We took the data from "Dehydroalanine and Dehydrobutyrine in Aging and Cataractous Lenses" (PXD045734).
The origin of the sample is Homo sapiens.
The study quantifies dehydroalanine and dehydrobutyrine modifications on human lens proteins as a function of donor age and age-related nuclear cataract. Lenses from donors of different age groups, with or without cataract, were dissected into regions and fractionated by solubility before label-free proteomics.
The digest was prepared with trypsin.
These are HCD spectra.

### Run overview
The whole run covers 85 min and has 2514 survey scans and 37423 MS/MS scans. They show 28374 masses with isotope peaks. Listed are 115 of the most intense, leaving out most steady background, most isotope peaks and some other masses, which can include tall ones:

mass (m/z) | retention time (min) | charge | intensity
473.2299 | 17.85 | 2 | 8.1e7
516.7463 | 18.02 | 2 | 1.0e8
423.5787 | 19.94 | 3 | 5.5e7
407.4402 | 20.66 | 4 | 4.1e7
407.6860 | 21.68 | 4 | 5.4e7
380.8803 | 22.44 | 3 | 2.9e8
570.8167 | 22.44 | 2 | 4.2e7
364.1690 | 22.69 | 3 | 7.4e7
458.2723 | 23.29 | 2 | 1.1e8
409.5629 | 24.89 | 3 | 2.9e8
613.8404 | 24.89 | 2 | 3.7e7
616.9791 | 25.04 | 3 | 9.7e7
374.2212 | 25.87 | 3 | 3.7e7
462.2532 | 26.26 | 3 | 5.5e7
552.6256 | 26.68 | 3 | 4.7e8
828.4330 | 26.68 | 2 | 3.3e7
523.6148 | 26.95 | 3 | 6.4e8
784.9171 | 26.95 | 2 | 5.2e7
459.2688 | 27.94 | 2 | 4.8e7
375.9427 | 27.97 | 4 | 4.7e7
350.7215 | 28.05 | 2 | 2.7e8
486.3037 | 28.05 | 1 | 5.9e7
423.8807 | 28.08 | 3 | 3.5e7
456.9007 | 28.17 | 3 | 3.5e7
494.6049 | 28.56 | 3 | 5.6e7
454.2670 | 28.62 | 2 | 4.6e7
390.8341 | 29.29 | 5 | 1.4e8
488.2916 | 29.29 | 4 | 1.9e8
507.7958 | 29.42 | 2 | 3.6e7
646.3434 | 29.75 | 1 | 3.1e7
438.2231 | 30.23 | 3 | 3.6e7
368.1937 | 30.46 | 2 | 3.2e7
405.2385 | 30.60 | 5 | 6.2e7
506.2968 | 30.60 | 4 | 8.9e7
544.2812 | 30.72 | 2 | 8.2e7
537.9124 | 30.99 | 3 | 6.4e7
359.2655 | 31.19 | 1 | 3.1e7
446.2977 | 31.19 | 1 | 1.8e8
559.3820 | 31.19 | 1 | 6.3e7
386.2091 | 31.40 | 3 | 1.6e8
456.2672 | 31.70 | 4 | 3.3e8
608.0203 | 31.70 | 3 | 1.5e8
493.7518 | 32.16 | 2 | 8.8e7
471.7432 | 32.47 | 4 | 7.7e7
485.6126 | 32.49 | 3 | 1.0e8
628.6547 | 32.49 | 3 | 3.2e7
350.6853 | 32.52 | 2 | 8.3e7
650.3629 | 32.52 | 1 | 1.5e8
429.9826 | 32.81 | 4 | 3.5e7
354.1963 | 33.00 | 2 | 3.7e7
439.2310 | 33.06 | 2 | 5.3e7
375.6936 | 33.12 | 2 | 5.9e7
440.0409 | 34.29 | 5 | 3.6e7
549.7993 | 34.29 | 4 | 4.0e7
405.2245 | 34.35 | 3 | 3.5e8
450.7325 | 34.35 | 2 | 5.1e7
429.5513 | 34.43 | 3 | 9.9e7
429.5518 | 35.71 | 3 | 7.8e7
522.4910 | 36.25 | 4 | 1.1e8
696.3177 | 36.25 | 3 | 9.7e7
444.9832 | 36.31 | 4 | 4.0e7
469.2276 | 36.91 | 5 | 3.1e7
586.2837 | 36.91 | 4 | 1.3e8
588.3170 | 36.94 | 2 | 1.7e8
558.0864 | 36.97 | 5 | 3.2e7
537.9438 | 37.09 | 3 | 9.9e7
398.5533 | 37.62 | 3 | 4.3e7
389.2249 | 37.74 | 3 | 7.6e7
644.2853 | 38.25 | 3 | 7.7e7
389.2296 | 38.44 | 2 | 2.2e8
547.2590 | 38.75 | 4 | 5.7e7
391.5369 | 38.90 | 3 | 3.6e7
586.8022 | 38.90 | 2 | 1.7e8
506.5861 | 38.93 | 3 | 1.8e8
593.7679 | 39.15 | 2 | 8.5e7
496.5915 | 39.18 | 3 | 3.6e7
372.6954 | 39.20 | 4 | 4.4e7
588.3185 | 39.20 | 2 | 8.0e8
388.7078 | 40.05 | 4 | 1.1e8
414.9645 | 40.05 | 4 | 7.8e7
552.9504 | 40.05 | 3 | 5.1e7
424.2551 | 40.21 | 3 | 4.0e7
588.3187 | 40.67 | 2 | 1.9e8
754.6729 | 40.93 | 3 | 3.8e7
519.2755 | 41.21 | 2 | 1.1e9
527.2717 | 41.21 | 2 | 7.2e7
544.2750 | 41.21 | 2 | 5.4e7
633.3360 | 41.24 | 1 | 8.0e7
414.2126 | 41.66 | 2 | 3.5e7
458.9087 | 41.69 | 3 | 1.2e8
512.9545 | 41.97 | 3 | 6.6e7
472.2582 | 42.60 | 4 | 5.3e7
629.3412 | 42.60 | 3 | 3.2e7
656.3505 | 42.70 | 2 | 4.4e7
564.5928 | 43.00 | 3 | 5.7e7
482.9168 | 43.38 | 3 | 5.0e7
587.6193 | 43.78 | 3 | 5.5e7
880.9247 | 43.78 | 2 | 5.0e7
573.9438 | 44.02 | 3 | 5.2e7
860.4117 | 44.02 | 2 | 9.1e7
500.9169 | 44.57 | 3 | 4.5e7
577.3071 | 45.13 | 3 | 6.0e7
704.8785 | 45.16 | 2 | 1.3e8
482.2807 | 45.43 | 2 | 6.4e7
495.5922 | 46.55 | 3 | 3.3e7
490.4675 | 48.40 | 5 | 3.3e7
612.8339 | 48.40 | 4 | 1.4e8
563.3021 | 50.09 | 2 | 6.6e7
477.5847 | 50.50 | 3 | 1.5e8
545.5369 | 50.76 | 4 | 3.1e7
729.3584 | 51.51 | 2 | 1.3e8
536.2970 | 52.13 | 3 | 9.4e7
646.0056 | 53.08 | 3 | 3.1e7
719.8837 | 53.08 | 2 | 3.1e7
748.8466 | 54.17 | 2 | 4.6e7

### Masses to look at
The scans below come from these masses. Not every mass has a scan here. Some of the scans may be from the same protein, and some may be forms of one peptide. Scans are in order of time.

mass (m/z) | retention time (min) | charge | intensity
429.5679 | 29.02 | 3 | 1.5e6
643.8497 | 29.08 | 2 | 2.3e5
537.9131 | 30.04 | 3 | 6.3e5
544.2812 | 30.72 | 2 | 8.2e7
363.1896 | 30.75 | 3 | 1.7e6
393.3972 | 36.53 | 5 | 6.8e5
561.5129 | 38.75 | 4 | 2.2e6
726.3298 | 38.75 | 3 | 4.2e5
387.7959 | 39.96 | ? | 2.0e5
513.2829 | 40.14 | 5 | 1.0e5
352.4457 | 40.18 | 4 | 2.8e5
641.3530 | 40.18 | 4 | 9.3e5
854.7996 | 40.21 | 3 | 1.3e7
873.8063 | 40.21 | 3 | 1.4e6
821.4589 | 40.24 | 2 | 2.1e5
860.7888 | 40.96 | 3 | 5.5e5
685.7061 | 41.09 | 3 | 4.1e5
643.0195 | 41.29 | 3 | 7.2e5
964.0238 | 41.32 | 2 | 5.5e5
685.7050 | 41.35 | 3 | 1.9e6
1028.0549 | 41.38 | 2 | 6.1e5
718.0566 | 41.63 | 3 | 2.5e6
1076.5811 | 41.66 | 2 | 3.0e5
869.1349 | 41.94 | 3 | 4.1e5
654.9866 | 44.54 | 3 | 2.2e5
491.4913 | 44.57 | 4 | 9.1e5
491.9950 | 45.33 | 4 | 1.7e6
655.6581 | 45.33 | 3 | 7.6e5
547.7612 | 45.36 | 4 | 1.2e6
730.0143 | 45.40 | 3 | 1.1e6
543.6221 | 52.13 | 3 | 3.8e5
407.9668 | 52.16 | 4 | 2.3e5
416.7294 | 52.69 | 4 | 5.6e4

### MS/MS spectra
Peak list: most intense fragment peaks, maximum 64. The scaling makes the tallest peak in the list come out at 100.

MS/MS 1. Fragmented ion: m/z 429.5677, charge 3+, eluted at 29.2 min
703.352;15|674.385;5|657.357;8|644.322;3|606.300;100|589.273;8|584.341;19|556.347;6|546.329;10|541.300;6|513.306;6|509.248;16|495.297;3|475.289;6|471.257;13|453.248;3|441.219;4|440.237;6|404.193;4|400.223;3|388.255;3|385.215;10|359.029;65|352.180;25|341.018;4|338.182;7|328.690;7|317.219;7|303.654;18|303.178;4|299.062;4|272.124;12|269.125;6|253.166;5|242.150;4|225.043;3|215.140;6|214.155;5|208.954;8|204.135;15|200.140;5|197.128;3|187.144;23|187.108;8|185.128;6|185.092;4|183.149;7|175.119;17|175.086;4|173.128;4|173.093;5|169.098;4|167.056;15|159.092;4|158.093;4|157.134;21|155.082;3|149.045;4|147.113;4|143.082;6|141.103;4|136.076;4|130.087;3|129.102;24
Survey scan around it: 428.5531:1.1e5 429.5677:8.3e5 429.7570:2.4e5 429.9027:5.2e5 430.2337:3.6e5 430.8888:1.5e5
Assigned peaks:
y1: 175.119
y2: 338.182
y4: 509.248
y5: 606.300
y5²⁺: 303.654
y6: 703.352
y6²⁺: 352.180
b2: 200.140
b5: 471.257
b6: 584.341
y1-NH3: 158.093
y5-NH3: 589.273
b3-H2O: 253.166
b5-H2O: 453.248
a6: 556.347
int. PGN: 269.125
int. AAE: 272.124
Imm-Y: 136.076
Proposed peptide: AKAAELPPGNYR (0.99)

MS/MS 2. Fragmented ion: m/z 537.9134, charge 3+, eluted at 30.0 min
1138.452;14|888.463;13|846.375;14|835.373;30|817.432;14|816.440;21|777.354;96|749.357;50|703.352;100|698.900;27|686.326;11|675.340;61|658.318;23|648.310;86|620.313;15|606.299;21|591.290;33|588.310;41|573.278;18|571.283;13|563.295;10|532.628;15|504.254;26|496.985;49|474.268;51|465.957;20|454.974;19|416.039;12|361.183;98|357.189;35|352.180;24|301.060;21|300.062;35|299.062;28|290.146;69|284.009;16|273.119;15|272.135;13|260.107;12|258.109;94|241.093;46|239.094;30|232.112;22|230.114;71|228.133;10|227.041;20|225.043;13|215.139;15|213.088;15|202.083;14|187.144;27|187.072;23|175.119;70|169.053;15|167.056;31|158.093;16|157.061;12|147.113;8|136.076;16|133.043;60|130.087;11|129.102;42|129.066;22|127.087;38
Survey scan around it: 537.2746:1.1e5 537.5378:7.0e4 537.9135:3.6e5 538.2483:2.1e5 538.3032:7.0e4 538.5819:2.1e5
Assigned peaks:
y1: 175.119
y2: 290.146
y3: 361.183
y4: 474.268
y5: 588.310
y6: 675.340
y7: 835.373
b3: 357.189
b4: 504.254
b5: 591.290
b6: 648.310
b7: 777.354
b10: 1138.452
y1-NH3: 158.093
y2-H2O: 272.135
y2-NH3: 273.119
y5-NH3: 571.283
y6-NH3: 658.318
b5-H2O: 573.278
a5: 563.295
a6: 620.313
a7: 749.357
int. GE: 187.072
int. SN: 202.083
int. NL: 228.133
Imm-C(cam): 133.043
Proposed peptide: RAEFSGEC[+57.0215]SNLADR (0.99)

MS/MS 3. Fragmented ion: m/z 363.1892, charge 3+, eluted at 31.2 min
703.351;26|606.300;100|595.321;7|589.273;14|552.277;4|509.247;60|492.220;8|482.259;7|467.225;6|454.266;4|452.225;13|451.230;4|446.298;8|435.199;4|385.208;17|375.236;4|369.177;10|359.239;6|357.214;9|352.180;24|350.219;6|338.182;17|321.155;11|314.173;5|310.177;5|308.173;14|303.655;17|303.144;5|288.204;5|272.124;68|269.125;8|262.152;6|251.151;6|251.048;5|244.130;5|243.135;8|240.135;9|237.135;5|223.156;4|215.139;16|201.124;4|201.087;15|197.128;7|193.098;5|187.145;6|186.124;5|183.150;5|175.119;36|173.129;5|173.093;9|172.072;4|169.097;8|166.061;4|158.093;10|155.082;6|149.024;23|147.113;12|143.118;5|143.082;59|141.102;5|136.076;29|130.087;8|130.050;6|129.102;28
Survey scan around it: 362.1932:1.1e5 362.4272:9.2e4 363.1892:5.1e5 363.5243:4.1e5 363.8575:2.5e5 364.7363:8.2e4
Compared with scan 1, this peptide measures about 199.14 Da lighter. Recurring here: that scan's y1, y2, y4, y5, y5²⁺, y6 and y6²⁺. Moved by the same mass: that scan's b5 to 272.124 (b3 here), b6 to 385.208 (b4 here).
Assigned peaks:
y1: 175.119
y2: 338.182
y3: 452.225
y4: 509.247
y5: 606.300
y5²⁺: 303.655
y6: 703.351
y6²⁺: 352.180
b2: 143.082
b3: 272.124
b4: 385.208
b5: 482.259
y1-NH3: 158.093
y2-NH3: 321.155
y3-NH3: 435.199
y4-NH3: 492.220
y5-NH3: 589.273
a3: 244.130
a4: 357.214
a5: 454.266
int. PG: 155.082
int. GN: 172.072
int. AE-CO: 173.093
int. AE: 201.087
int. EL-CO: 215.139
int. EL: 243.135
int. PGN: 269.125
int. AEL: 314.173
Imm-Y: 136.076
Proposed peptide: AAELPPGNYR (0.99)

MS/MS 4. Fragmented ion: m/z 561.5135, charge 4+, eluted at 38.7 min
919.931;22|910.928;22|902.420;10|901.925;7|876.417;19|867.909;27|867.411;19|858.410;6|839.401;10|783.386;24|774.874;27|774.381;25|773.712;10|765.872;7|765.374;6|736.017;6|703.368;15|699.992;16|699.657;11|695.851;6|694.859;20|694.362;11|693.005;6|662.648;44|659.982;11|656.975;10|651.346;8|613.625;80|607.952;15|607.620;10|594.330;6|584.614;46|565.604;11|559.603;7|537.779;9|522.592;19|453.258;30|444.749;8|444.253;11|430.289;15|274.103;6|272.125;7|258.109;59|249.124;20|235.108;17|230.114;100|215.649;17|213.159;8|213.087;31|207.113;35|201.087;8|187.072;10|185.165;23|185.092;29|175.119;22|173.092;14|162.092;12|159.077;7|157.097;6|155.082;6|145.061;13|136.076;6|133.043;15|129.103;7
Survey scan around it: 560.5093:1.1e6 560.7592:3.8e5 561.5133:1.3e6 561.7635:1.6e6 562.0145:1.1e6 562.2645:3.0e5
Assigned peaks:
y1: 175.119
y3: 430.289
y3²⁺: 215.649
y7²⁺: 453.258
y12²⁺: 703.368
y13²⁺: 783.386
y13³⁺: 522.592
y14³⁺: 565.604
y15²⁺: 876.417
y15³⁺: 584.614
y16²⁺: 919.931
y16³⁺: 613.625
y17³⁺: 662.648
b2: 258.109
y7-H2O²⁺: 444.253
y7-NH3²⁺: 444.749
y9-NH3²⁺: 537.779
y11-NH3²⁺: 651.346
y12-H2O²⁺: 694.362
y12-NH3²⁺: 694.859
y13-H2O²⁺: 774.381
y13-NH3²⁺: 774.874
y14-NH3²⁺: 839.401
y15-H2O²⁺: 867.411
y15-NH3²⁺: 867.909
y16-H2O²⁺: 910.928
a2: 230.114
int. SG: 145.061
int. GE-CO: 159.077
int. GE: 187.072
int. FS-CO: 207.113
int. FS: 235.108
int. SGE: 274.103
Imm-C(cam): 133.043
Proposed peptide: [+57.0215]-AEFSGEC[+57.0215]SNLADRGFDRVR (0.35) / AE[+57.0215]FSGEC[+57.0215]SNLADRGFDRVR (0.35)
The site of the modification is ambiguous.

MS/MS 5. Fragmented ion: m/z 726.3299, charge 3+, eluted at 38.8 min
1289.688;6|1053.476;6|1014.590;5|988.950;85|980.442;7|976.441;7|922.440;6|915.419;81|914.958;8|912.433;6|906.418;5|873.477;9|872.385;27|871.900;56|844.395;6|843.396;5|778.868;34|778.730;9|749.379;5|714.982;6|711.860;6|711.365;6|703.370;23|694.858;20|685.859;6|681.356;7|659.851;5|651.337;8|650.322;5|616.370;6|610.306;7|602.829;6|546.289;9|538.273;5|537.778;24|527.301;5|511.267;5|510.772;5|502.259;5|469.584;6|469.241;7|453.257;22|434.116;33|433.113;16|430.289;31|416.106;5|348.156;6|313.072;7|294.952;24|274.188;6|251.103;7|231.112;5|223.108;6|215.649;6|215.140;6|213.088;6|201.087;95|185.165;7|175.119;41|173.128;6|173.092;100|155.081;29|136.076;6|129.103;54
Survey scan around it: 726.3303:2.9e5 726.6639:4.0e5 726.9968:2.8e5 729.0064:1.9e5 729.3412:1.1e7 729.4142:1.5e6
Assigned peaks:
y1: 175.119
y2: 274.188
y3: 430.289
y3²⁺: 215.649
y7²⁺: 453.257
y8²⁺: 510.772
y9²⁺: 546.289
y10²⁺: 602.829
y11²⁺: 659.851
y12²⁺: 703.370
y13²⁺: 778.868
y14²⁺: 843.396
y15²⁺: 871.900
y16²⁺: 915.419
y17²⁺: 988.950
y18²⁺: 1053.476
b2: 201.087
b3: 348.156
y4-H2O: 527.301
y8-NH3²⁺: 502.259
y9-NH3²⁺: 537.778
y11-NH3²⁺: 651.337
y12-NH3²⁺: 694.858
y16-H2O²⁺: 906.418
y17-NH3²⁺: 980.442
a2: 173.092
Proposed peptide: AEFSGEC[+47.9847]SNLADRGFDRVR (0.90)

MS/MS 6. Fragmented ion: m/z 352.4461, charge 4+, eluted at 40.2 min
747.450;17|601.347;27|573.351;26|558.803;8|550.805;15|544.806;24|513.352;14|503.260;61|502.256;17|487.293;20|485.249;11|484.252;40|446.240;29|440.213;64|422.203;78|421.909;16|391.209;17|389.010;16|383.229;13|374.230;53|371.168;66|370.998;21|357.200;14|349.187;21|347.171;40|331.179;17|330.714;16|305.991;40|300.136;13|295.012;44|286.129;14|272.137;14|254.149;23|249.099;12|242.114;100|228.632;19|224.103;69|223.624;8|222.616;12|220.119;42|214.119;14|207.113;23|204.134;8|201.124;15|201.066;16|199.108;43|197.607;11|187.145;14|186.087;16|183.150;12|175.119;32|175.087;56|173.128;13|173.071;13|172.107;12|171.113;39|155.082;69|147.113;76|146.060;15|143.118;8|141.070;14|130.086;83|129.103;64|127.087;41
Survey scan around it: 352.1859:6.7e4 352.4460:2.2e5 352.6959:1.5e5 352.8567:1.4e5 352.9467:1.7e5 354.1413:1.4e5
Assigned peaks:
y1: 147.113
y4: 513.352
y5²⁺: 330.714
y6: 747.450
y6²⁺: 374.230
y9³⁺: 383.229
y1-H2O: 129.103
y1-NH3: 130.086
Proposed peptide: [+57.0215]-SDRLMSFRPIK (0.55) / SD[+57.0215]RLMSFRPIK (0.15)
The site of the modification is ambiguous.

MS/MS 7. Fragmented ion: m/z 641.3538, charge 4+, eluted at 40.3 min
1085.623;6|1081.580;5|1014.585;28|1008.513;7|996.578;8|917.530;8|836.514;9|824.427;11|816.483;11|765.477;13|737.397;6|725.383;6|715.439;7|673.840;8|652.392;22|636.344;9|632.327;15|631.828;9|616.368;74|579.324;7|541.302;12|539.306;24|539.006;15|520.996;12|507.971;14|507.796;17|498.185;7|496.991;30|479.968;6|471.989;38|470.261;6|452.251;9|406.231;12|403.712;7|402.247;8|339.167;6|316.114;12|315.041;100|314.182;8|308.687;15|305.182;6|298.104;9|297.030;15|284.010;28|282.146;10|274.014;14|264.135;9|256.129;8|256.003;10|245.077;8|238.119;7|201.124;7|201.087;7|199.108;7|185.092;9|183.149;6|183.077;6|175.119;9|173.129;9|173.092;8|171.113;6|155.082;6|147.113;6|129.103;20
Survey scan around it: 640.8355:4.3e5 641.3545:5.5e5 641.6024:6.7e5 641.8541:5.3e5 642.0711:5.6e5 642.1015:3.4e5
Assigned peaks:
y1: 147.113
y3: 305.182
y4: 406.231
y6: 616.368
y6²⁺: 308.687
y7: 715.439
y8: 816.483
y9: 917.530
y10: 1014.585
y10²⁺: 507.796
y11: 1085.623
b4: 314.182
b7: 579.324
b8: 636.344
b9: 737.397
b10: 824.427
b12: 1008.513
b15²⁺: 632.327
y1-H2O: 129.103
y2-NH3: 201.124
y10-H2O: 996.578
b10-H2O²⁺: 403.712
b16-H2O²⁺: 673.840
int. PGT-H2O: 238.119
int. PGT: 256.129
int. PSP-H2O: 264.135
int. PSP: 282.146
int. PSPG: 339.167
int. PGTTL: 470.261
int. PGTTLA: 541.302
Proposed peptide: GKGAPPAGTSPSPGTTLAPTTVPITSAK (0.99)

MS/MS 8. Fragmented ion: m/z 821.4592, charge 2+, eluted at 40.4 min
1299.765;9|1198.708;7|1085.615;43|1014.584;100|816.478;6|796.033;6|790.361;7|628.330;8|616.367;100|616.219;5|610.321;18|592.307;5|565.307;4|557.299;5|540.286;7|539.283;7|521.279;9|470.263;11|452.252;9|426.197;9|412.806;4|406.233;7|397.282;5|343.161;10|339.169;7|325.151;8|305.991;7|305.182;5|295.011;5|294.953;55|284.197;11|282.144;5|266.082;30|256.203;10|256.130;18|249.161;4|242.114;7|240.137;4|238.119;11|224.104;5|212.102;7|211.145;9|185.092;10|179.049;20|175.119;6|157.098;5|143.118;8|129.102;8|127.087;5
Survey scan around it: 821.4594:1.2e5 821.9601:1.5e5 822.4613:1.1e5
Compared with scan 7, the neutral mass is about 920.48 Da lighter. The peaks in common include that scan's y3, y4, y6, y8, y10 and y11.
Assigned peaks:
y3: 305.182
y4: 406.233
y6: 616.367
y8: 816.478
y10: 1014.584
y11: 1085.615
y12: 1198.708
y13: 1299.765
b2: 185.092
b3: 242.114
b4: 343.161
b6: 557.299
b7: 628.330
y1-H2O: 129.102
b3-H2O: 224.104
b4-H2O: 325.151
b5-H2O: 426.197
b6-H2O: 539.283
b7-H2O: 610.321
a2: 157.098
int. PI: 211.145
int. PGT-H2O: 238.119
int. PGT: 256.130
int. PGTTL: 470.263
Proposed peptide: SPGTTLAPTTVPITSAK (0.99)

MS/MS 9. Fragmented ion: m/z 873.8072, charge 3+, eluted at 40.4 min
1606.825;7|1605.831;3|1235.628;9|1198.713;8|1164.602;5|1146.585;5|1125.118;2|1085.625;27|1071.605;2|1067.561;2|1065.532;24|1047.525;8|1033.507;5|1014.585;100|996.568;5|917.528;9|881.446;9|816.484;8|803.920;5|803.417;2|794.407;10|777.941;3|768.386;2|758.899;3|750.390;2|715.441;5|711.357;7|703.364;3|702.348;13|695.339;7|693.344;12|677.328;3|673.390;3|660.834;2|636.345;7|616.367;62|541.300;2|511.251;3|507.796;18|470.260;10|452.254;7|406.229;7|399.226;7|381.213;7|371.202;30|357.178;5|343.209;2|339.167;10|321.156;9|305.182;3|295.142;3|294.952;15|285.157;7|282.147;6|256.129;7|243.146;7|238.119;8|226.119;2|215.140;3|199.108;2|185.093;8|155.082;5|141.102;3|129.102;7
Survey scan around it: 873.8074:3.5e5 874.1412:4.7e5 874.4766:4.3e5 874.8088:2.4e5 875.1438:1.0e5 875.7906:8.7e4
Assigned peaks:
y3: 305.182
y4: 406.229
y6: 616.367
y7: 715.441
y8: 816.484
y9: 917.528
y10: 1014.585
y10²⁺: 507.796
y11: 1085.625
y12: 1198.713
y16²⁺: 777.941
y24²⁺: 1125.118
b2: 243.146
b4: 371.202
b7: 636.345
b9: 794.407
b10: 881.446
b12: 1065.532
b15²⁺: 660.834
b16²⁺: 711.357
b18: 1605.831
b18²⁺: 803.417
y1-H2O: 129.102
y10-H2O: 996.568
y23-H2O²⁺: 1067.561
b2-NH3: 226.119
b12-H2O: 1047.525
b16-H2O²⁺: 702.348
b17-H2O²⁺: 758.899
a4: 343.209
int. PG: 155.082
int. SP: 185.093
int. PT: 199.108
int. TL: 215.140
int. PGT-H2O: 238.119
int. PGT: 256.129
int. PSP: 282.147
int. PSPG: 339.167
int. PGTT: 357.178
int. PTTV: 399.226
int. PGTTL: 470.260
int. PPAGTS: 511.251
int. PGTTLA: 541.300
b18²⁺ iso1: 803.920
Proposed peptide: [+57.0215]-GKGAPPAGTSPSPGTTLAPTTVPITSAK (0.40) / GK[+57.0215]GAPPAGTSPSPGTTLAPTTVPITSAK (0.30)
The site of the modification is ambiguous.

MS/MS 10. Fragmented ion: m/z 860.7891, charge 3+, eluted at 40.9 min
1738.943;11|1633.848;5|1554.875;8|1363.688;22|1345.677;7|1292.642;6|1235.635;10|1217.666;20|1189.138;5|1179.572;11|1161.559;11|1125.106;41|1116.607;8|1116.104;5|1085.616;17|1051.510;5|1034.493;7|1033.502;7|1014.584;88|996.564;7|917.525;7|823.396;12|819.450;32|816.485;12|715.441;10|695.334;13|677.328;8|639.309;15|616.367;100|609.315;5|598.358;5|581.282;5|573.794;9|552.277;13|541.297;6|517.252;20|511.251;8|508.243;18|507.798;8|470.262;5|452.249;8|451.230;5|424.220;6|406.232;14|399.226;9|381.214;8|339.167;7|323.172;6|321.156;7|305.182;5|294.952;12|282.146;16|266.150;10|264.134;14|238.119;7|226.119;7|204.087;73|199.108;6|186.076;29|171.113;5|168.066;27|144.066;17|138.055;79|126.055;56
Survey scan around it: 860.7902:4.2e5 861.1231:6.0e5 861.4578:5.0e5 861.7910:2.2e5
Assigned peaks:
y3: 305.182
y4: 406.232
y6: 616.367
y7: 715.441
y8: 816.485
y9: 917.525
y10: 1014.584
y10²⁺: 507.798
y11: 1085.616
y16: 1554.875
y18: 1738.943
y24²⁺: 1125.106
b3: 226.119
b4: 323.172
b6: 451.230
b7: 552.277
b8: 639.309
b10: 823.396
b14: 1179.572
b15: 1292.642
b16: 1363.688
y6-H2O: 598.358
y10-H2O: 996.564
y24-H2O²⁺: 1116.104
b14-H2O: 1161.559
b16-H2O: 1345.677
ox HexNAc fragment: 138.055
ox HexNAc fragment: 144.066
ox HexNAc-2H2O: 168.066
ox HexNAc-H2O: 186.076
ox HexNAc: 204.087
Y0²⁺: 1189.138
int. PT-CO: 171.113
int. PT: 199.108
int. PSP-H2O: 264.134
int. APP: 266.150
int. PSP: 282.146
int. PSPG: 339.167
int. PTTV: 399.226
int. PPAGT: 424.220
int. PGTTL: 470.262
int. PPAGTS: 511.251
int. PGTTLA: 541.297
y24-H2O²⁺ iso1: 1116.607
Proposed peptide: GAPPAGTSPSPGTTLAPTTVPITSAK and O-linked sugar of composition HexNAc1 (+203.079 Da), position not fixed by the fragments (0.90)

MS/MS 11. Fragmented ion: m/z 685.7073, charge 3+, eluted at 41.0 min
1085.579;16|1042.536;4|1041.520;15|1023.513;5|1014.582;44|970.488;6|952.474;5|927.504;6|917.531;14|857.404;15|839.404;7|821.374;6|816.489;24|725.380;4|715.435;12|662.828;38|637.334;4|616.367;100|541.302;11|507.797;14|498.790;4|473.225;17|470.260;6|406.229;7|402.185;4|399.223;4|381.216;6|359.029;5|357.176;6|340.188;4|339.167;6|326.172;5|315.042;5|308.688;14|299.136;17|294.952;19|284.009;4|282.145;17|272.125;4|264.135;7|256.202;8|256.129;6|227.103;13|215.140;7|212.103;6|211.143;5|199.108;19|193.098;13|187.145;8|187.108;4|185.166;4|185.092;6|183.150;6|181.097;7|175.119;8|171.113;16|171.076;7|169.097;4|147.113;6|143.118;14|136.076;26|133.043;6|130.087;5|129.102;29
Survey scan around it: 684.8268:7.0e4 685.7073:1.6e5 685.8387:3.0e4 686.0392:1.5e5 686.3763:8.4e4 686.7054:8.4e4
Relative to scan 8, the neutral mass is about 413.20 Da heavier. Recurring here: scan 8's y4, y6, y8 and y10. Moved by the same mass: that scan's b6 to 970.488 (b11 here), b7 to 1041.520 (b12 here).
Assigned peaks:
y1: 147.113
y4: 406.229
y6: 616.367
y6²⁺: 308.688
y7: 715.435
y8: 816.489
y9: 917.531
y10: 1014.582
y10²⁺: 507.797
b10: 857.404
b11: 970.488
b12: 1041.520
y1-H2O: 129.102
y1-NH3: 130.087
y10-H2O²⁺: 498.790
b3-H2O: 212.103
b4-H2O: 299.136
b11-H2O: 952.474
b12-H2O: 1023.513
int. AP: 169.097
int. PT-CO: 171.113
int. PT-H2O: 181.097
int. PI-CO: 183.150
int. SP: 185.092
int. TL-CO: 187.145
int. PT: 199.108
int. PI: 211.143
int. TL: 215.140
int. PGT: 256.129
int. PSP-H2O: 264.135
int. SPS: 272.125
int. PSP: 282.145
int. PSPG: 339.167
int. PGTT: 357.176
int. PTTV: 399.223
int. PGTTL: 470.260
int. PGTTLA: 541.302
Proposed peptide: AGTSPSPGTTLAPTTVPITSAK (0.90)

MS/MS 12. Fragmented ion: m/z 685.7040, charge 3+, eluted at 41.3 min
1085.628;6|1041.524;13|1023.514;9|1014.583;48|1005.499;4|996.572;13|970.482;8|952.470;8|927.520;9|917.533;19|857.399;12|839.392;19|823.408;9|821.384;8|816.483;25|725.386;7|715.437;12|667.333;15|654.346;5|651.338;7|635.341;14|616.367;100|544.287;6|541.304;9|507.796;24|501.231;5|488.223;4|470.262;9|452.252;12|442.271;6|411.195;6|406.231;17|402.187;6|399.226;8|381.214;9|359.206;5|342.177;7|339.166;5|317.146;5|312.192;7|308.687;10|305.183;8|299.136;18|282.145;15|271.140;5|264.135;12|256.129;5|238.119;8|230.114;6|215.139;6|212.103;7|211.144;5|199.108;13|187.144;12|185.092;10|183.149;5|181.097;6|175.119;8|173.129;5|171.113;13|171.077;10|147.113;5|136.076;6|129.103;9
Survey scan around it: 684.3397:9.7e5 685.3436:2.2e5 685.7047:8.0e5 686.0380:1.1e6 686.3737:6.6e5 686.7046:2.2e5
The same precursor as scan 11 and at about the same time. The peaks in common include scan 11's y4, y6, y6²⁺, y7, y8, y9, y10 and y10²⁺.
Assigned peaks:
y1: 147.113
y3: 305.183
y4: 406.231
y6: 616.367
y6²⁺: 308.687
y7: 715.437
y8: 816.483
y9: 917.533
y10: 1014.583
y10²⁺: 507.796
y11: 1085.628
b3: 230.114
b4: 317.146
b6: 501.231
b10: 857.399
b11: 970.482
b12: 1041.524
y1-H2O: 129.103
y10-H2O: 996.572
b3-H2O: 212.103
b4-H2O: 299.136
b10-H2O: 839.392
b11-H2O: 952.470
b12-H2O: 1023.514
int. PT-CO: 171.113
int. PT-H2O: 181.097
int. PI-CO: 183.149
int. SP: 185.092
int. TL-CO: 187.144
int. PT: 199.108
int. PI: 211.144
int. TL: 215.139
int. PGT-H2O: 238.119
int. PGT: 256.129
int. PSP-H2O: 264.135
int. PSP: 282.145
int. PIT: 312.192
int. PSPG: 339.166
int. PTTV: 399.226
int. PGTTL: 470.262
Proposed peptide: AGTSPSPGTTLAPTTVPITSAK (0.99)

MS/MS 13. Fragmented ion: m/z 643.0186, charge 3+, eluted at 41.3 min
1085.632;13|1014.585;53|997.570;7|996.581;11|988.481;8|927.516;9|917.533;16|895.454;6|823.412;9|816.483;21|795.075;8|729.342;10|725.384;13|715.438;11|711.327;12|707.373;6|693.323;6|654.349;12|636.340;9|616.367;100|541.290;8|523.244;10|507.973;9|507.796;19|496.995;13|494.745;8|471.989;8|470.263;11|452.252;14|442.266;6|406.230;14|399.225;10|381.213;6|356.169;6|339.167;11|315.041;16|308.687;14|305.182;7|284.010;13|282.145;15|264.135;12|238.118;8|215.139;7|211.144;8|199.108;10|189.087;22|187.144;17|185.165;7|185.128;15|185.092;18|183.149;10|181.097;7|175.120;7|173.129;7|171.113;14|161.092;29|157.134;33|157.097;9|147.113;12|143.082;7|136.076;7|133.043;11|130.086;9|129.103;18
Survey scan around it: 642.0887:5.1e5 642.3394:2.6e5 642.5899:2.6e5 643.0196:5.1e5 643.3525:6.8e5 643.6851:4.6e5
Compared with scan 12, this peptide measures about 128.06 Da lighter. The peaks in common include scan 12's y4, y6, y6²⁺, y7, y8, y9, y10 and y10²⁺. Moved by the same mass: that scan's b4 to 189.087 (b2 here), b10 to 729.342 (b8 here).
Assigned peaks:
y1: 147.113
y3: 305.182
y4: 406.230
y6: 616.367
y6²⁺: 308.687
y7: 715.438
y8: 816.483
y9: 917.533
y10: 1014.585
y10²⁺: 507.796
b2: 189.087
b8: 729.342
y1-H2O: 129.103
y1-NH3: 130.086
y10-H2O: 996.581
b8-H2O: 711.327
b10-H2O: 895.454
a2: 161.092
int. SP-CO: 157.097
int. LA-CO: 157.134
int. PT-CO: 171.113
int. PT-H2O: 181.097
int. PI-CO: 183.149
int. SP: 185.092
int. LA: 185.128
int. TL-CO: 187.144
int. PT: 199.108
int. PI: 211.144
int. TL: 215.139
int. PSP-H2O: 264.135
int. PSP: 282.145
int. PSPG: 339.167
int. PTTV: 399.225
int. PGTTL: 470.263
Proposed peptide: TSPSPGTTLAPTTVPITSAK (0.99)

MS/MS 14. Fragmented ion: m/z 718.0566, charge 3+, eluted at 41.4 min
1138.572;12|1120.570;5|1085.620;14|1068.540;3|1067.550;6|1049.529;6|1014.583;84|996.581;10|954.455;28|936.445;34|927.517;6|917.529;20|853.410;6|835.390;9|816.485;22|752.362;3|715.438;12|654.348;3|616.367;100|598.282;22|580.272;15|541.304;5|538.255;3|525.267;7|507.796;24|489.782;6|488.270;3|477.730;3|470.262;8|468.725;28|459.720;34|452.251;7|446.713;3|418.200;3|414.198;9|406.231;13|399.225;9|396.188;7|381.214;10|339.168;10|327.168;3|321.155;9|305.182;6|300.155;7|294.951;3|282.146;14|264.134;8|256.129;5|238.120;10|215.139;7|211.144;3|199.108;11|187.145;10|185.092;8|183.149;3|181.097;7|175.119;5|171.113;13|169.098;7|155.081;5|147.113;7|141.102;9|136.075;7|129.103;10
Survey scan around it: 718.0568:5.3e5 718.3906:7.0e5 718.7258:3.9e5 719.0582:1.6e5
Relative to scan 11, the neutral mass is about 97.05 Da heavier. The peaks in common include scan 11's y1, y4, y6, y7, y8, y9, y10 and y10²⁺. Shifted by that mass: scan 11's b10 to 954.455 (b11 here), b11 to 1067.550 (b12 here), b12 to 1138.572 (b13 here).
Assigned peaks:
y1: 147.113
y3: 305.182
y4: 406.231
y6: 616.367
y7: 715.438
y8: 816.485
y9: 917.529
y10: 1014.583
y10²⁺: 507.796
y11: 1085.620
b2: 169.098
b4: 327.168
b5: 414.198
b7: 598.282
b9: 752.362
b10: 853.410
b11: 954.455
b12: 1067.550
b13: 1138.572
y1-H2O: 129.103
y10-H2O: 996.581
b5-H2O: 396.188
b7-H2O: 580.272
b10-H2O: 835.390
b11-H2O: 936.445
b12-H2O: 1049.529
b13-H2O: 1120.570
a2: 141.102
int. PG: 155.081
int. PT-CO: 171.113
int. PT-H2O: 181.097
int. PI-CO: 183.149
int. SP: 185.092
int. TL-CO: 187.145
int. PT: 199.108
int. PI: 211.144
int. TL: 215.139
int. PGT-H2O: 238.120
int. PGT: 256.129
int. PSP-H2O: 264.134
int. PSP: 282.146
int. PTT: 300.155
int. PSPG: 339.168
int. PTTV: 399.225
int. PGTTL: 470.262
Proposed peptide: PAGTSPSPGTTLAPTTVPITSAK (0.99)

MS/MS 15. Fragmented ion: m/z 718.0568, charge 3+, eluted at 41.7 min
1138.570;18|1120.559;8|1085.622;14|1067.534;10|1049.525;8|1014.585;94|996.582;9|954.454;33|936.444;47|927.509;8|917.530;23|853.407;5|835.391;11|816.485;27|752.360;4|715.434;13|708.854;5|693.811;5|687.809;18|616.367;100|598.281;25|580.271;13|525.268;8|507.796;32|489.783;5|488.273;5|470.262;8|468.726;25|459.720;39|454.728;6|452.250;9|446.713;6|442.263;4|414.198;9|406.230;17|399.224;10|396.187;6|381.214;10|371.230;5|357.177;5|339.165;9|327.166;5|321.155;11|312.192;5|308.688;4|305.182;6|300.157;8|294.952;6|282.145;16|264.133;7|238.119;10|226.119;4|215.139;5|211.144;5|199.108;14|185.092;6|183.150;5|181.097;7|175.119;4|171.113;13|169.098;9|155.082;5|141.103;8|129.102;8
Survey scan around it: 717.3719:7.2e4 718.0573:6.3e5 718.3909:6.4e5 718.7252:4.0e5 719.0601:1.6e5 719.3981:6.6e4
Same precursor as scan 14 and at about the same time. The peaks in common include scan 14's y4, y6, y7, y8, y9, y10, y10²⁺ and y11.
Assigned peaks:
y3: 305.182
y4: 406.230
y6: 616.367
y6²⁺: 308.688
y7: 715.434
y8: 816.485
y9: 917.530
y10: 1014.585
y10²⁺: 507.796
y11: 1085.622
b2: 169.098
b3: 226.119
b4: 327.166
b5: 414.198
b7: 598.281
b9: 752.360
b10: 853.407
b11: 954.454
b12: 1067.534
b13: 1138.570
y1-H2O: 129.102
y10-H2O: 996.582
b5-H2O: 396.187
b7-H2O: 580.271
b10-H2O: 835.391
b11-H2O: 936.444
b12-H2O: 1049.525
b13-H2O: 1120.559
a2: 141.103
int. PG: 155.082
int. PT-CO: 171.113
int. PT-H2O: 181.097
int. PI-CO: 183.150
int. SP: 185.092
int. PT: 199.108
int. PI: 211.144
int. TL: 215.139
int. PSP-H2O: 264.133
int. PSP: 282.145
int. PTT: 300.157
int. PIT: 312.192
int. PSPG: 339.165
int. PGTT: 357.177
int. PTTV: 399.224
int. PGTTL: 470.262
Proposed peptide: PAGTSPSPGTTLAPTTVPITSAK (0.99)

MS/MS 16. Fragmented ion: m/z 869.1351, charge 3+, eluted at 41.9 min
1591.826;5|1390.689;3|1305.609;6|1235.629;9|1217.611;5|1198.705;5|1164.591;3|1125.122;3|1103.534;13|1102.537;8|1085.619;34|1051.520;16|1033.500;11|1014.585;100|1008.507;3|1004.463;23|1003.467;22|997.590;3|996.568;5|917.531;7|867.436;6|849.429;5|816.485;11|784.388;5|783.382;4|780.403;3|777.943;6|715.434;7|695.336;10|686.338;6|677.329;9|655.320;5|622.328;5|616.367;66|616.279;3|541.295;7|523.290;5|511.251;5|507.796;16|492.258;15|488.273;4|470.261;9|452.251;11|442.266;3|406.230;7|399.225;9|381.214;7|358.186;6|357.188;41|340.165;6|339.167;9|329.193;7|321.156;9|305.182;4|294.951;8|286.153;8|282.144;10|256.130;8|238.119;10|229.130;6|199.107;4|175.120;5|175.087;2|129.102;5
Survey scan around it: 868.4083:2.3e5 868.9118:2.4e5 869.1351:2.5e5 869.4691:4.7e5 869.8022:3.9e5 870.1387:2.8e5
Relative to scan 7, this peptide measures about 43.00 Da heavier. Recurring here: scan 7's y4, y6, y7, y8, y9, y10, y10²⁺ and y11. Moved by the same mass: that scan's b4 to 357.188, b7 to 622.328, b9 to 780.403, b10 to 867.436, b12 to 1051.520.
Assigned peaks:
y3: 305.182
y4: 406.230
y6: 616.367
y7: 715.434
y8: 816.485
y9: 917.531
y10: 1014.585
y10²⁺: 507.796
y11: 1085.619
y12: 1198.705
y16²⁺: 777.943
b2: 229.130
b3: 286.153
b4: 357.188
b7: 622.328
b9: 780.403
b10: 867.436
b12: 1051.520
b18: 1591.826
y1-H2O: 129.102
y10-H2O: 996.568
b4-NH3: 340.165
b10-H2O: 849.429
b12-H2O: 1033.500
b16-H2O²⁺: 695.336
a4: 329.193
int. PT: 199.107
int. PGT-H2O: 238.119
int. PGT: 256.130
int. PSP: 282.144
int. PSPG: 339.167
int. PTTV: 399.225
int. PGTTL: 470.261
int. PPAGTS: 511.251
int. PGTTLA: 541.295
Proposed peptide: [+43.0058]-GKGAPPAGTSPSPGTTLAPTTVPITSAK (0.55) / GK[+43.0058]GAPPAGTSPSPGTTLAPTTVPITSAK (0.30)
The site of the modification is ambiguous.

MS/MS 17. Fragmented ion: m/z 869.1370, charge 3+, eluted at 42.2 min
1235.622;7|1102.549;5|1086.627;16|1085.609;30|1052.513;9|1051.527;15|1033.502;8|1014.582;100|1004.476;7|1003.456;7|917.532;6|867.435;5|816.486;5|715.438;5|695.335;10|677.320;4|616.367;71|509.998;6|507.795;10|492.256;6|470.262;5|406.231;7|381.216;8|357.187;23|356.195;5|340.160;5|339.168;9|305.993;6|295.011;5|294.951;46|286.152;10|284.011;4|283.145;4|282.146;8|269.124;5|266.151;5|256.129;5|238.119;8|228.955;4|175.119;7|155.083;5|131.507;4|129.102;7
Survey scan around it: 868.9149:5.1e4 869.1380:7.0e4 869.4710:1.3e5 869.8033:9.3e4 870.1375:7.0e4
Assigned peaks:
y4: 406.231
y6: 616.367
y7: 715.438
y8: 816.486
y9: 917.532
y10: 1014.582
y10²⁺: 507.795
y11: 1085.609
b3: 286.152
b4: 357.187
b10: 867.435
b12: 1051.527
y1-H2O: 129.102
b3-NH3: 269.124
b4-NH3: 340.160
b12-H2O: 1033.502
b16-H2O²⁺: 695.335
int. PG: 155.083
int. PGT-H2O: 238.119
int. PGT: 256.129
int. APP: 266.151
int. PSP: 282.146
int. PSPG: 339.168
int. PGTTL: 470.262
Proposed peptide: [+43.0058]-GKGAPPAGTSPSPGTTLAPTTVPITSAK (0.25) / GK[+43.0058]GAPPAGTSPSPGTTLAPTTVPITSAK (0.10)
The site of the modification is ambiguous.

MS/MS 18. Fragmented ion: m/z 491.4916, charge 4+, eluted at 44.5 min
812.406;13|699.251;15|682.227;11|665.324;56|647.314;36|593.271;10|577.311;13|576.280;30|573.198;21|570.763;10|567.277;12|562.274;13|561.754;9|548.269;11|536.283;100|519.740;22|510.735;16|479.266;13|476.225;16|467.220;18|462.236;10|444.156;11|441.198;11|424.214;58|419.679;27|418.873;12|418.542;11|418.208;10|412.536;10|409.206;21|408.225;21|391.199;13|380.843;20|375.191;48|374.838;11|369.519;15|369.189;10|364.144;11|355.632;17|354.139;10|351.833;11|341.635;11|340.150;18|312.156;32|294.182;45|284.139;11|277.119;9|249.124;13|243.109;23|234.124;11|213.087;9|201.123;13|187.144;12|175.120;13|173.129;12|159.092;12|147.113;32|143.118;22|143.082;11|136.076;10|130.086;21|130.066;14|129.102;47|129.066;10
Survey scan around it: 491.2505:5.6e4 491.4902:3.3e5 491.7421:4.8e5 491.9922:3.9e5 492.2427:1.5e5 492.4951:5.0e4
Assigned peaks:
y1: 147.113
y2: 294.182
y3: 408.225
y4: 479.266
y5: 536.283
y6: 665.324
y7: 812.406
b4: 444.156
b5: 573.198
b6²⁺: 355.632
b7²⁺: 419.679
b8²⁺: 476.225
b9²⁺: 519.740
b10²⁺: 576.280
y1-H2O: 129.102
y1-NH3: 130.086
y3-NH3: 391.199
y4-NH3: 462.236
y6-H2O: 647.314
b8-H2O²⁺: 467.220
b9-H2O²⁺: 510.735
b10-H2O²⁺: 567.277
int. GA: 129.066
int. IS-CO: 173.129
int. IS: 201.123
int. GAN: 243.109
int. FE-CO: 249.124
int. FE: 277.119
Proposed peptide: M[+15.9949]D[-18.0106]AQEHKISLFEGANFK (0.60) / M[+15.9949]DAQE[-18.0106]HKISLFEGANFK (0.25)
The site of the modification is ambiguous.

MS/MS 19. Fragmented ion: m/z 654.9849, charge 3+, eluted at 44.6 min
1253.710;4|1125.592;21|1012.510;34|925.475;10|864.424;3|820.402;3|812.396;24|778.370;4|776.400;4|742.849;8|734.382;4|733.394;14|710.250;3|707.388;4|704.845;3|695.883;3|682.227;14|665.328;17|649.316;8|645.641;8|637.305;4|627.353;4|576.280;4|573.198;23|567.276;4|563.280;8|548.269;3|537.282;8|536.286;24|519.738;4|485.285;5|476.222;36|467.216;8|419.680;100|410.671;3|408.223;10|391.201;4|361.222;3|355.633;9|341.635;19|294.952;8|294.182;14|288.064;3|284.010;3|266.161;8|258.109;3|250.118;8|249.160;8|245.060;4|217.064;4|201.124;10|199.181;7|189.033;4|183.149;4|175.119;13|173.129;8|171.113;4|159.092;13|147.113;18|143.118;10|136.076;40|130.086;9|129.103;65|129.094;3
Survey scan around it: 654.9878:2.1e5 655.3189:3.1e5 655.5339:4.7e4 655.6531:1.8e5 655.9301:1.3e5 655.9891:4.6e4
Assigned peaks:
y1: 147.113
y2: 294.182
y3: 408.223
y5: 536.286
y6: 665.328
y7: 812.396
y8: 925.475
y9: 1012.510
y10: 1125.592
y11²⁺: 627.353
y12²⁺: 695.883
b2: 245.060
b5: 573.198
b6: 710.250
b6²⁺: 355.633
b7²⁺: 419.680
b8²⁺: 476.222
b9²⁺: 519.738
b10²⁺: 576.280
b13²⁺: 742.849
b14²⁺: 778.370
y1-H2O: 129.103
y1-NH3: 130.086
y3-NH3: 391.201
b7-H2O²⁺: 410.671
b8-H2O²⁺: 467.216
b10-H2O²⁺: 567.276
a2: 217.064
prec-NH3³⁺: 649.316
int. IS-CO: 173.129
int. IS: 201.124
int. QE: 258.109
int. HK: 266.161
Proposed peptide: M[+15.9949]D[-18.0106]AQEHKISLFEGANFK (0.80) / M[+15.9949]DAQE[-18.0106]HKISLFEGANFK (0.05)
The site of the modification is ambiguous.

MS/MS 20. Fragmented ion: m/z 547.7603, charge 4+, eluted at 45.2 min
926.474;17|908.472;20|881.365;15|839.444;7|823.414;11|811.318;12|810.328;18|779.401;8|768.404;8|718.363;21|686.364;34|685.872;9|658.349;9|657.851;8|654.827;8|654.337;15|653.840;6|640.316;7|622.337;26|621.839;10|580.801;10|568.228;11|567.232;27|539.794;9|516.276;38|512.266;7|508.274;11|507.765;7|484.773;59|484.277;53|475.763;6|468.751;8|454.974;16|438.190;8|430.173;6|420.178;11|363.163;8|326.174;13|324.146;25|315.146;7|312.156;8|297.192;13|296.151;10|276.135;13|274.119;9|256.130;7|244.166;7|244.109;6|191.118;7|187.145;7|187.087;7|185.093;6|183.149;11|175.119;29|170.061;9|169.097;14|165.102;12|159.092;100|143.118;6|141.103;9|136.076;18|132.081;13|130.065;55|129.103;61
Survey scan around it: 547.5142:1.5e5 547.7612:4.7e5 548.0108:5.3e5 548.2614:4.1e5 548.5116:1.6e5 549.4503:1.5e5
Assigned peaks:
y1: 175.119
y8²⁺: 516.276
y9²⁺: 580.801
y10²⁺: 654.337
y12²⁺: 718.363
b2: 324.146
b3: 438.190
b4: 567.232
b6: 810.328
b7: 881.365
y8-CH4SO²⁺: 484.277
y8-NH3²⁺: 507.765
y10-CH4SO²⁺: 622.337
y12-CH4SO²⁺: 686.364
b3-H2O: 420.178
a2: 296.151
int. GAF: 276.135
int. WGA: 315.146
int. WNE: 430.173
Imm-W: 159.092
Proposed peptide: HWNEWGAFQ[+0.9840]PQM[+15.9949]QSLRR (0.85) / HWNEWGAFQ[+0.9840]P[+15.9949]QMQSLRR (0.10)
The site of the modification is ambiguous.

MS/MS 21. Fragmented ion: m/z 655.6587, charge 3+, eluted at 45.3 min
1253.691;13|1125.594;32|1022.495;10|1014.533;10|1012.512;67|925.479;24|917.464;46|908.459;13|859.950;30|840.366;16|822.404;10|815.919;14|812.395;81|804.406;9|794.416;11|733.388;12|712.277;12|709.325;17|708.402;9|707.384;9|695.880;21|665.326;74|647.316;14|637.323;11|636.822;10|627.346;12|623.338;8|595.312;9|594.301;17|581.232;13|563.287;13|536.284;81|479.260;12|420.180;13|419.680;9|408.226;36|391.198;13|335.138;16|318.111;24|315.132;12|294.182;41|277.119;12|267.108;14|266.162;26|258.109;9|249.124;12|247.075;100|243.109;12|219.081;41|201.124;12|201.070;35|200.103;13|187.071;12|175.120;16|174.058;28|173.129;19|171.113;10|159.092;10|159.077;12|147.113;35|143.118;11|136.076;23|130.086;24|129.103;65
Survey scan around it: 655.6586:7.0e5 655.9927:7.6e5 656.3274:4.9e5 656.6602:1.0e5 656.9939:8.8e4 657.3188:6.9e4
Assigned peaks:
y1: 147.113
y2: 294.182
y3: 408.226
y4: 479.260
y5: 536.284
y6: 665.326
y7: 812.395
y8: 925.479
y9: 1012.512
y10: 1125.594
y11: 1253.691
y11²⁺: 627.346
y12²⁺: 695.880
y15²⁺: 859.950
y16²⁺: 917.464
b2: 247.075
b3: 318.111
b6: 712.277
b7: 840.366
y1-H2O: 129.103
y1-NH3: 130.086
y3-NH3: 391.198
y6-H2O: 647.316
y8-NH3: 908.459
y14-NH3²⁺: 815.919
a2: 219.081
int. DA-CO: 159.077
int. IS-CO: 173.129
int. DA: 187.071
int. AQ: 200.103
int. IS: 201.124
int. GAN: 243.109
int. FE-CO: 249.124
int. QE: 258.109
int. HK: 266.162
int. EH: 267.108
int. FE: 277.119
int. DAQ: 315.132
Proposed peptide: MDAQEHKISLFEGANFK (0.99)

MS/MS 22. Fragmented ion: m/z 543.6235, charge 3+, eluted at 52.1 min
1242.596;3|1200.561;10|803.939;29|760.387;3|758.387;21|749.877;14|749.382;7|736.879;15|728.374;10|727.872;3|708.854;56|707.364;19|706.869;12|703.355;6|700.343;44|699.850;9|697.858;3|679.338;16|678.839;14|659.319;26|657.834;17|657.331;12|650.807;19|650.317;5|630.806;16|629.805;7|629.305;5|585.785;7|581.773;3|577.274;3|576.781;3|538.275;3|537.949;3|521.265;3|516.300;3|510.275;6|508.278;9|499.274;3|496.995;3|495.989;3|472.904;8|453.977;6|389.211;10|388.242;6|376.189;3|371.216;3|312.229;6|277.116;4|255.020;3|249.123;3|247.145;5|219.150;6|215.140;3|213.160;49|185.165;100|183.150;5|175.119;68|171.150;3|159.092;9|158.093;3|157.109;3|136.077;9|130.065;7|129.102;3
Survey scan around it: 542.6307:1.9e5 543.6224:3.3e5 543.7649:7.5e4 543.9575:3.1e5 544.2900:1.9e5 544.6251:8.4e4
Assigned peaks:
y1: 175.119
y3: 388.242
y4: 516.300
y6²⁺: 389.211
y8²⁺: 510.275
y9²⁺: 585.785
y10²⁺: 659.319
y11²⁺: 708.854
y11³⁺: 472.904
y12²⁺: 758.387
b2: 213.160
b3: 312.229
b12²⁺: 727.872
y1-H2O: 157.109
y1-NH3: 158.093
y3-NH3: 371.216
y4-NH3: 499.274
y6-NH3: 760.387
y9-H2O²⁺: 576.781
y9-NH3²⁺: 577.274
y10-H2O²⁺: 650.317
y10-NH3²⁺: 650.807
y11-H2O²⁺: 699.850
y11-NH3²⁺: 700.343
y12-H2O²⁺: 749.382
y12-NH3²⁺: 749.877
a2: 185.165
prec-NH3³⁺: 537.949
int. VF-CO: 219.150
int. VF: 247.145
Proposed peptide: LVVFELENFQGRR with a sodium ion in place of a proton (+21.982 Da); the site is not settled (0.90)

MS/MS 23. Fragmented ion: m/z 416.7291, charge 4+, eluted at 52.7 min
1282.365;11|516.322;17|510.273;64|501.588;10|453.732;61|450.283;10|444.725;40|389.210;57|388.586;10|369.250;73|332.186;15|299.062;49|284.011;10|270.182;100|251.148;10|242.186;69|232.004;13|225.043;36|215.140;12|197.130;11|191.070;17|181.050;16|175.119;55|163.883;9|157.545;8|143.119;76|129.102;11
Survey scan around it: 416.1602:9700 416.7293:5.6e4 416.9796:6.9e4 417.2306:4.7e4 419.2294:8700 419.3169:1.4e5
Compared with scan 22, the neutral mass is about 35.04 Da heavier. The peaks in common include scan 22's y1, y6²⁺ and y8²⁺.
Assigned peaks:
y1: 175.119
y5²⁺: 332.186
y6²⁺: 389.210
y7²⁺: 453.732
y8²⁺: 510.273
b2: 270.182
b3: 369.250
b4: 516.322
y7-H2O²⁺: 444.725
a1: 143.119
a2: 242.186
Proposed peptide: [+57.0215]-LVVFELENFQGRR (0.75)

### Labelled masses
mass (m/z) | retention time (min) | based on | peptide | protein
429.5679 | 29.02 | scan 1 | AKAAELPPGNYR | CRYBB1
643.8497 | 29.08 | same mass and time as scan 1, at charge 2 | AKAAELPPGNYR | CRYBB1
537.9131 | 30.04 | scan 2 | RAEFSGEC[+57.0215]SNLADR | CRYBB1
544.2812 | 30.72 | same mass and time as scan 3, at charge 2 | AAELPPGNYR | CRYBB1
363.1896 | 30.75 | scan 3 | AAELPPGNYR | CRYBB1
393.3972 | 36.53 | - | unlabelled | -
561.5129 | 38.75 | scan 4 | [+57.0215]-AEFSGEC[+57.0215]SNLADRGFDRVR (only a guess) | CRYBB1, if the peptide is right
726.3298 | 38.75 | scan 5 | AEFSGEC[+47.9847]SNLADRGFDRVR | CRYBB1
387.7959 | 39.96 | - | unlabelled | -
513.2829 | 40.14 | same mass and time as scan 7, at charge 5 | GKGAPPAGTSPSPGTTLAPTTVPITSAK | CRYBB1
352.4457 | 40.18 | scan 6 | [+57.0215]-SDRLMSFRPIK (uncertain) | CRYBB1, if the peptide is right
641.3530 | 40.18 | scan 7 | GKGAPPAGTSPSPGTTLAPTTVPITSAK | CRYBB1
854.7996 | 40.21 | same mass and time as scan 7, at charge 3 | GKGAPPAGTSPSPGTTLAPTTVPITSAK | CRYBB1
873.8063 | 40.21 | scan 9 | [+57.0215]-GKGAPPAGTSPSPGTTLAPTTVPITSAK (only a guess) | CRYBB1, if the peptide is right
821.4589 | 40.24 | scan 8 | SPGTTLAPTTVPITSAK | CRYBB1
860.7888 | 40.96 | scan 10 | GAPPAGTSPSPGTTLAPTTVPITSAK and O-linked sugar of composition HexNAc1 (+203.079 Da), position not fixed by the fragments | CRYBB1
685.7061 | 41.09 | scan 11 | AGTSPSPGTTLAPTTVPITSAK | CRYBB1
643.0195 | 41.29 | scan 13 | TSPSPGTTLAPTTVPITSAK | CRYBB1
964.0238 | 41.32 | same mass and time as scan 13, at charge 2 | TSPSPGTTLAPTTVPITSAK | CRYBB1
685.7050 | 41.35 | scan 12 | AGTSPSPGTTLAPTTVPITSAK | CRYBB1
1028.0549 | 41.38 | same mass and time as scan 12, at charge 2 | AGTSPSPGTTLAPTTVPITSAK | CRYBB1
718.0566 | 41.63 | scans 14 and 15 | PAGTSPSPGTTLAPTTVPITSAK | CRYBB1
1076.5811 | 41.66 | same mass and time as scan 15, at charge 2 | PAGTSPSPGTTLAPTTVPITSAK | CRYBB1
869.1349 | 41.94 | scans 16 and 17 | [+43.0058]-GKGAPPAGTSPSPGTTLAPTTVPITSAK (site uncertain) | CRYBB1
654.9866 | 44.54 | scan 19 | M[+15.9949]D[-18.0106]AQEHKISLFEGANFK (site uncertain) | CRYBB1
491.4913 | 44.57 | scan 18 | M[+15.9949]D[-18.0106]AQEHKISLFEGANFK (site uncertain) | CRYBB1
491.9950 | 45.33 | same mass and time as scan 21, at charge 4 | MDAQEHKISLFEGANFK | CRYBB1
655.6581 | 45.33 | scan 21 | MDAQEHKISLFEGANFK | CRYBB1
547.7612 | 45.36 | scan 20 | HWNEWGAFQ[+0.9840]PQM[+15.9949]QSLRR (site uncertain) | CRYBB1
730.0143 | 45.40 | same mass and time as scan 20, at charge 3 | HWNEWGAFQ[+0.9840]PQM[+15.9949]QSLRR (site uncertain) | CRYBB1
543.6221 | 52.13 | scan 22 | LVVFELENFQGRR plus a sodium ion in place of a proton (+21.982 Da), site not determined | CRYBB1
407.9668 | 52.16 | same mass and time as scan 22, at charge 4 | LVVFELENFQGRR with a sodium ion in place of a proton (+21.982 Da) (unlocalised) | CRYBB1
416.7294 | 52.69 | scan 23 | [+57.0215]-LVVFELENFQGRR (uncertain) | CRYBB1, if the peptide is right

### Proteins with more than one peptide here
- Scans 1, 2, 3, 5, 7, 8, 10, 11, 12, 13, 14, 15, 16, 18, 19, 20, 21 and 22: 13 peptides of Beta-crystallin B1 (CRYBB1, P53674). These scans cover residues 23-92, 144-160 and 215-231 of its 252 residues. Scans 4, 6, 9, 17 and 23 may belong here too.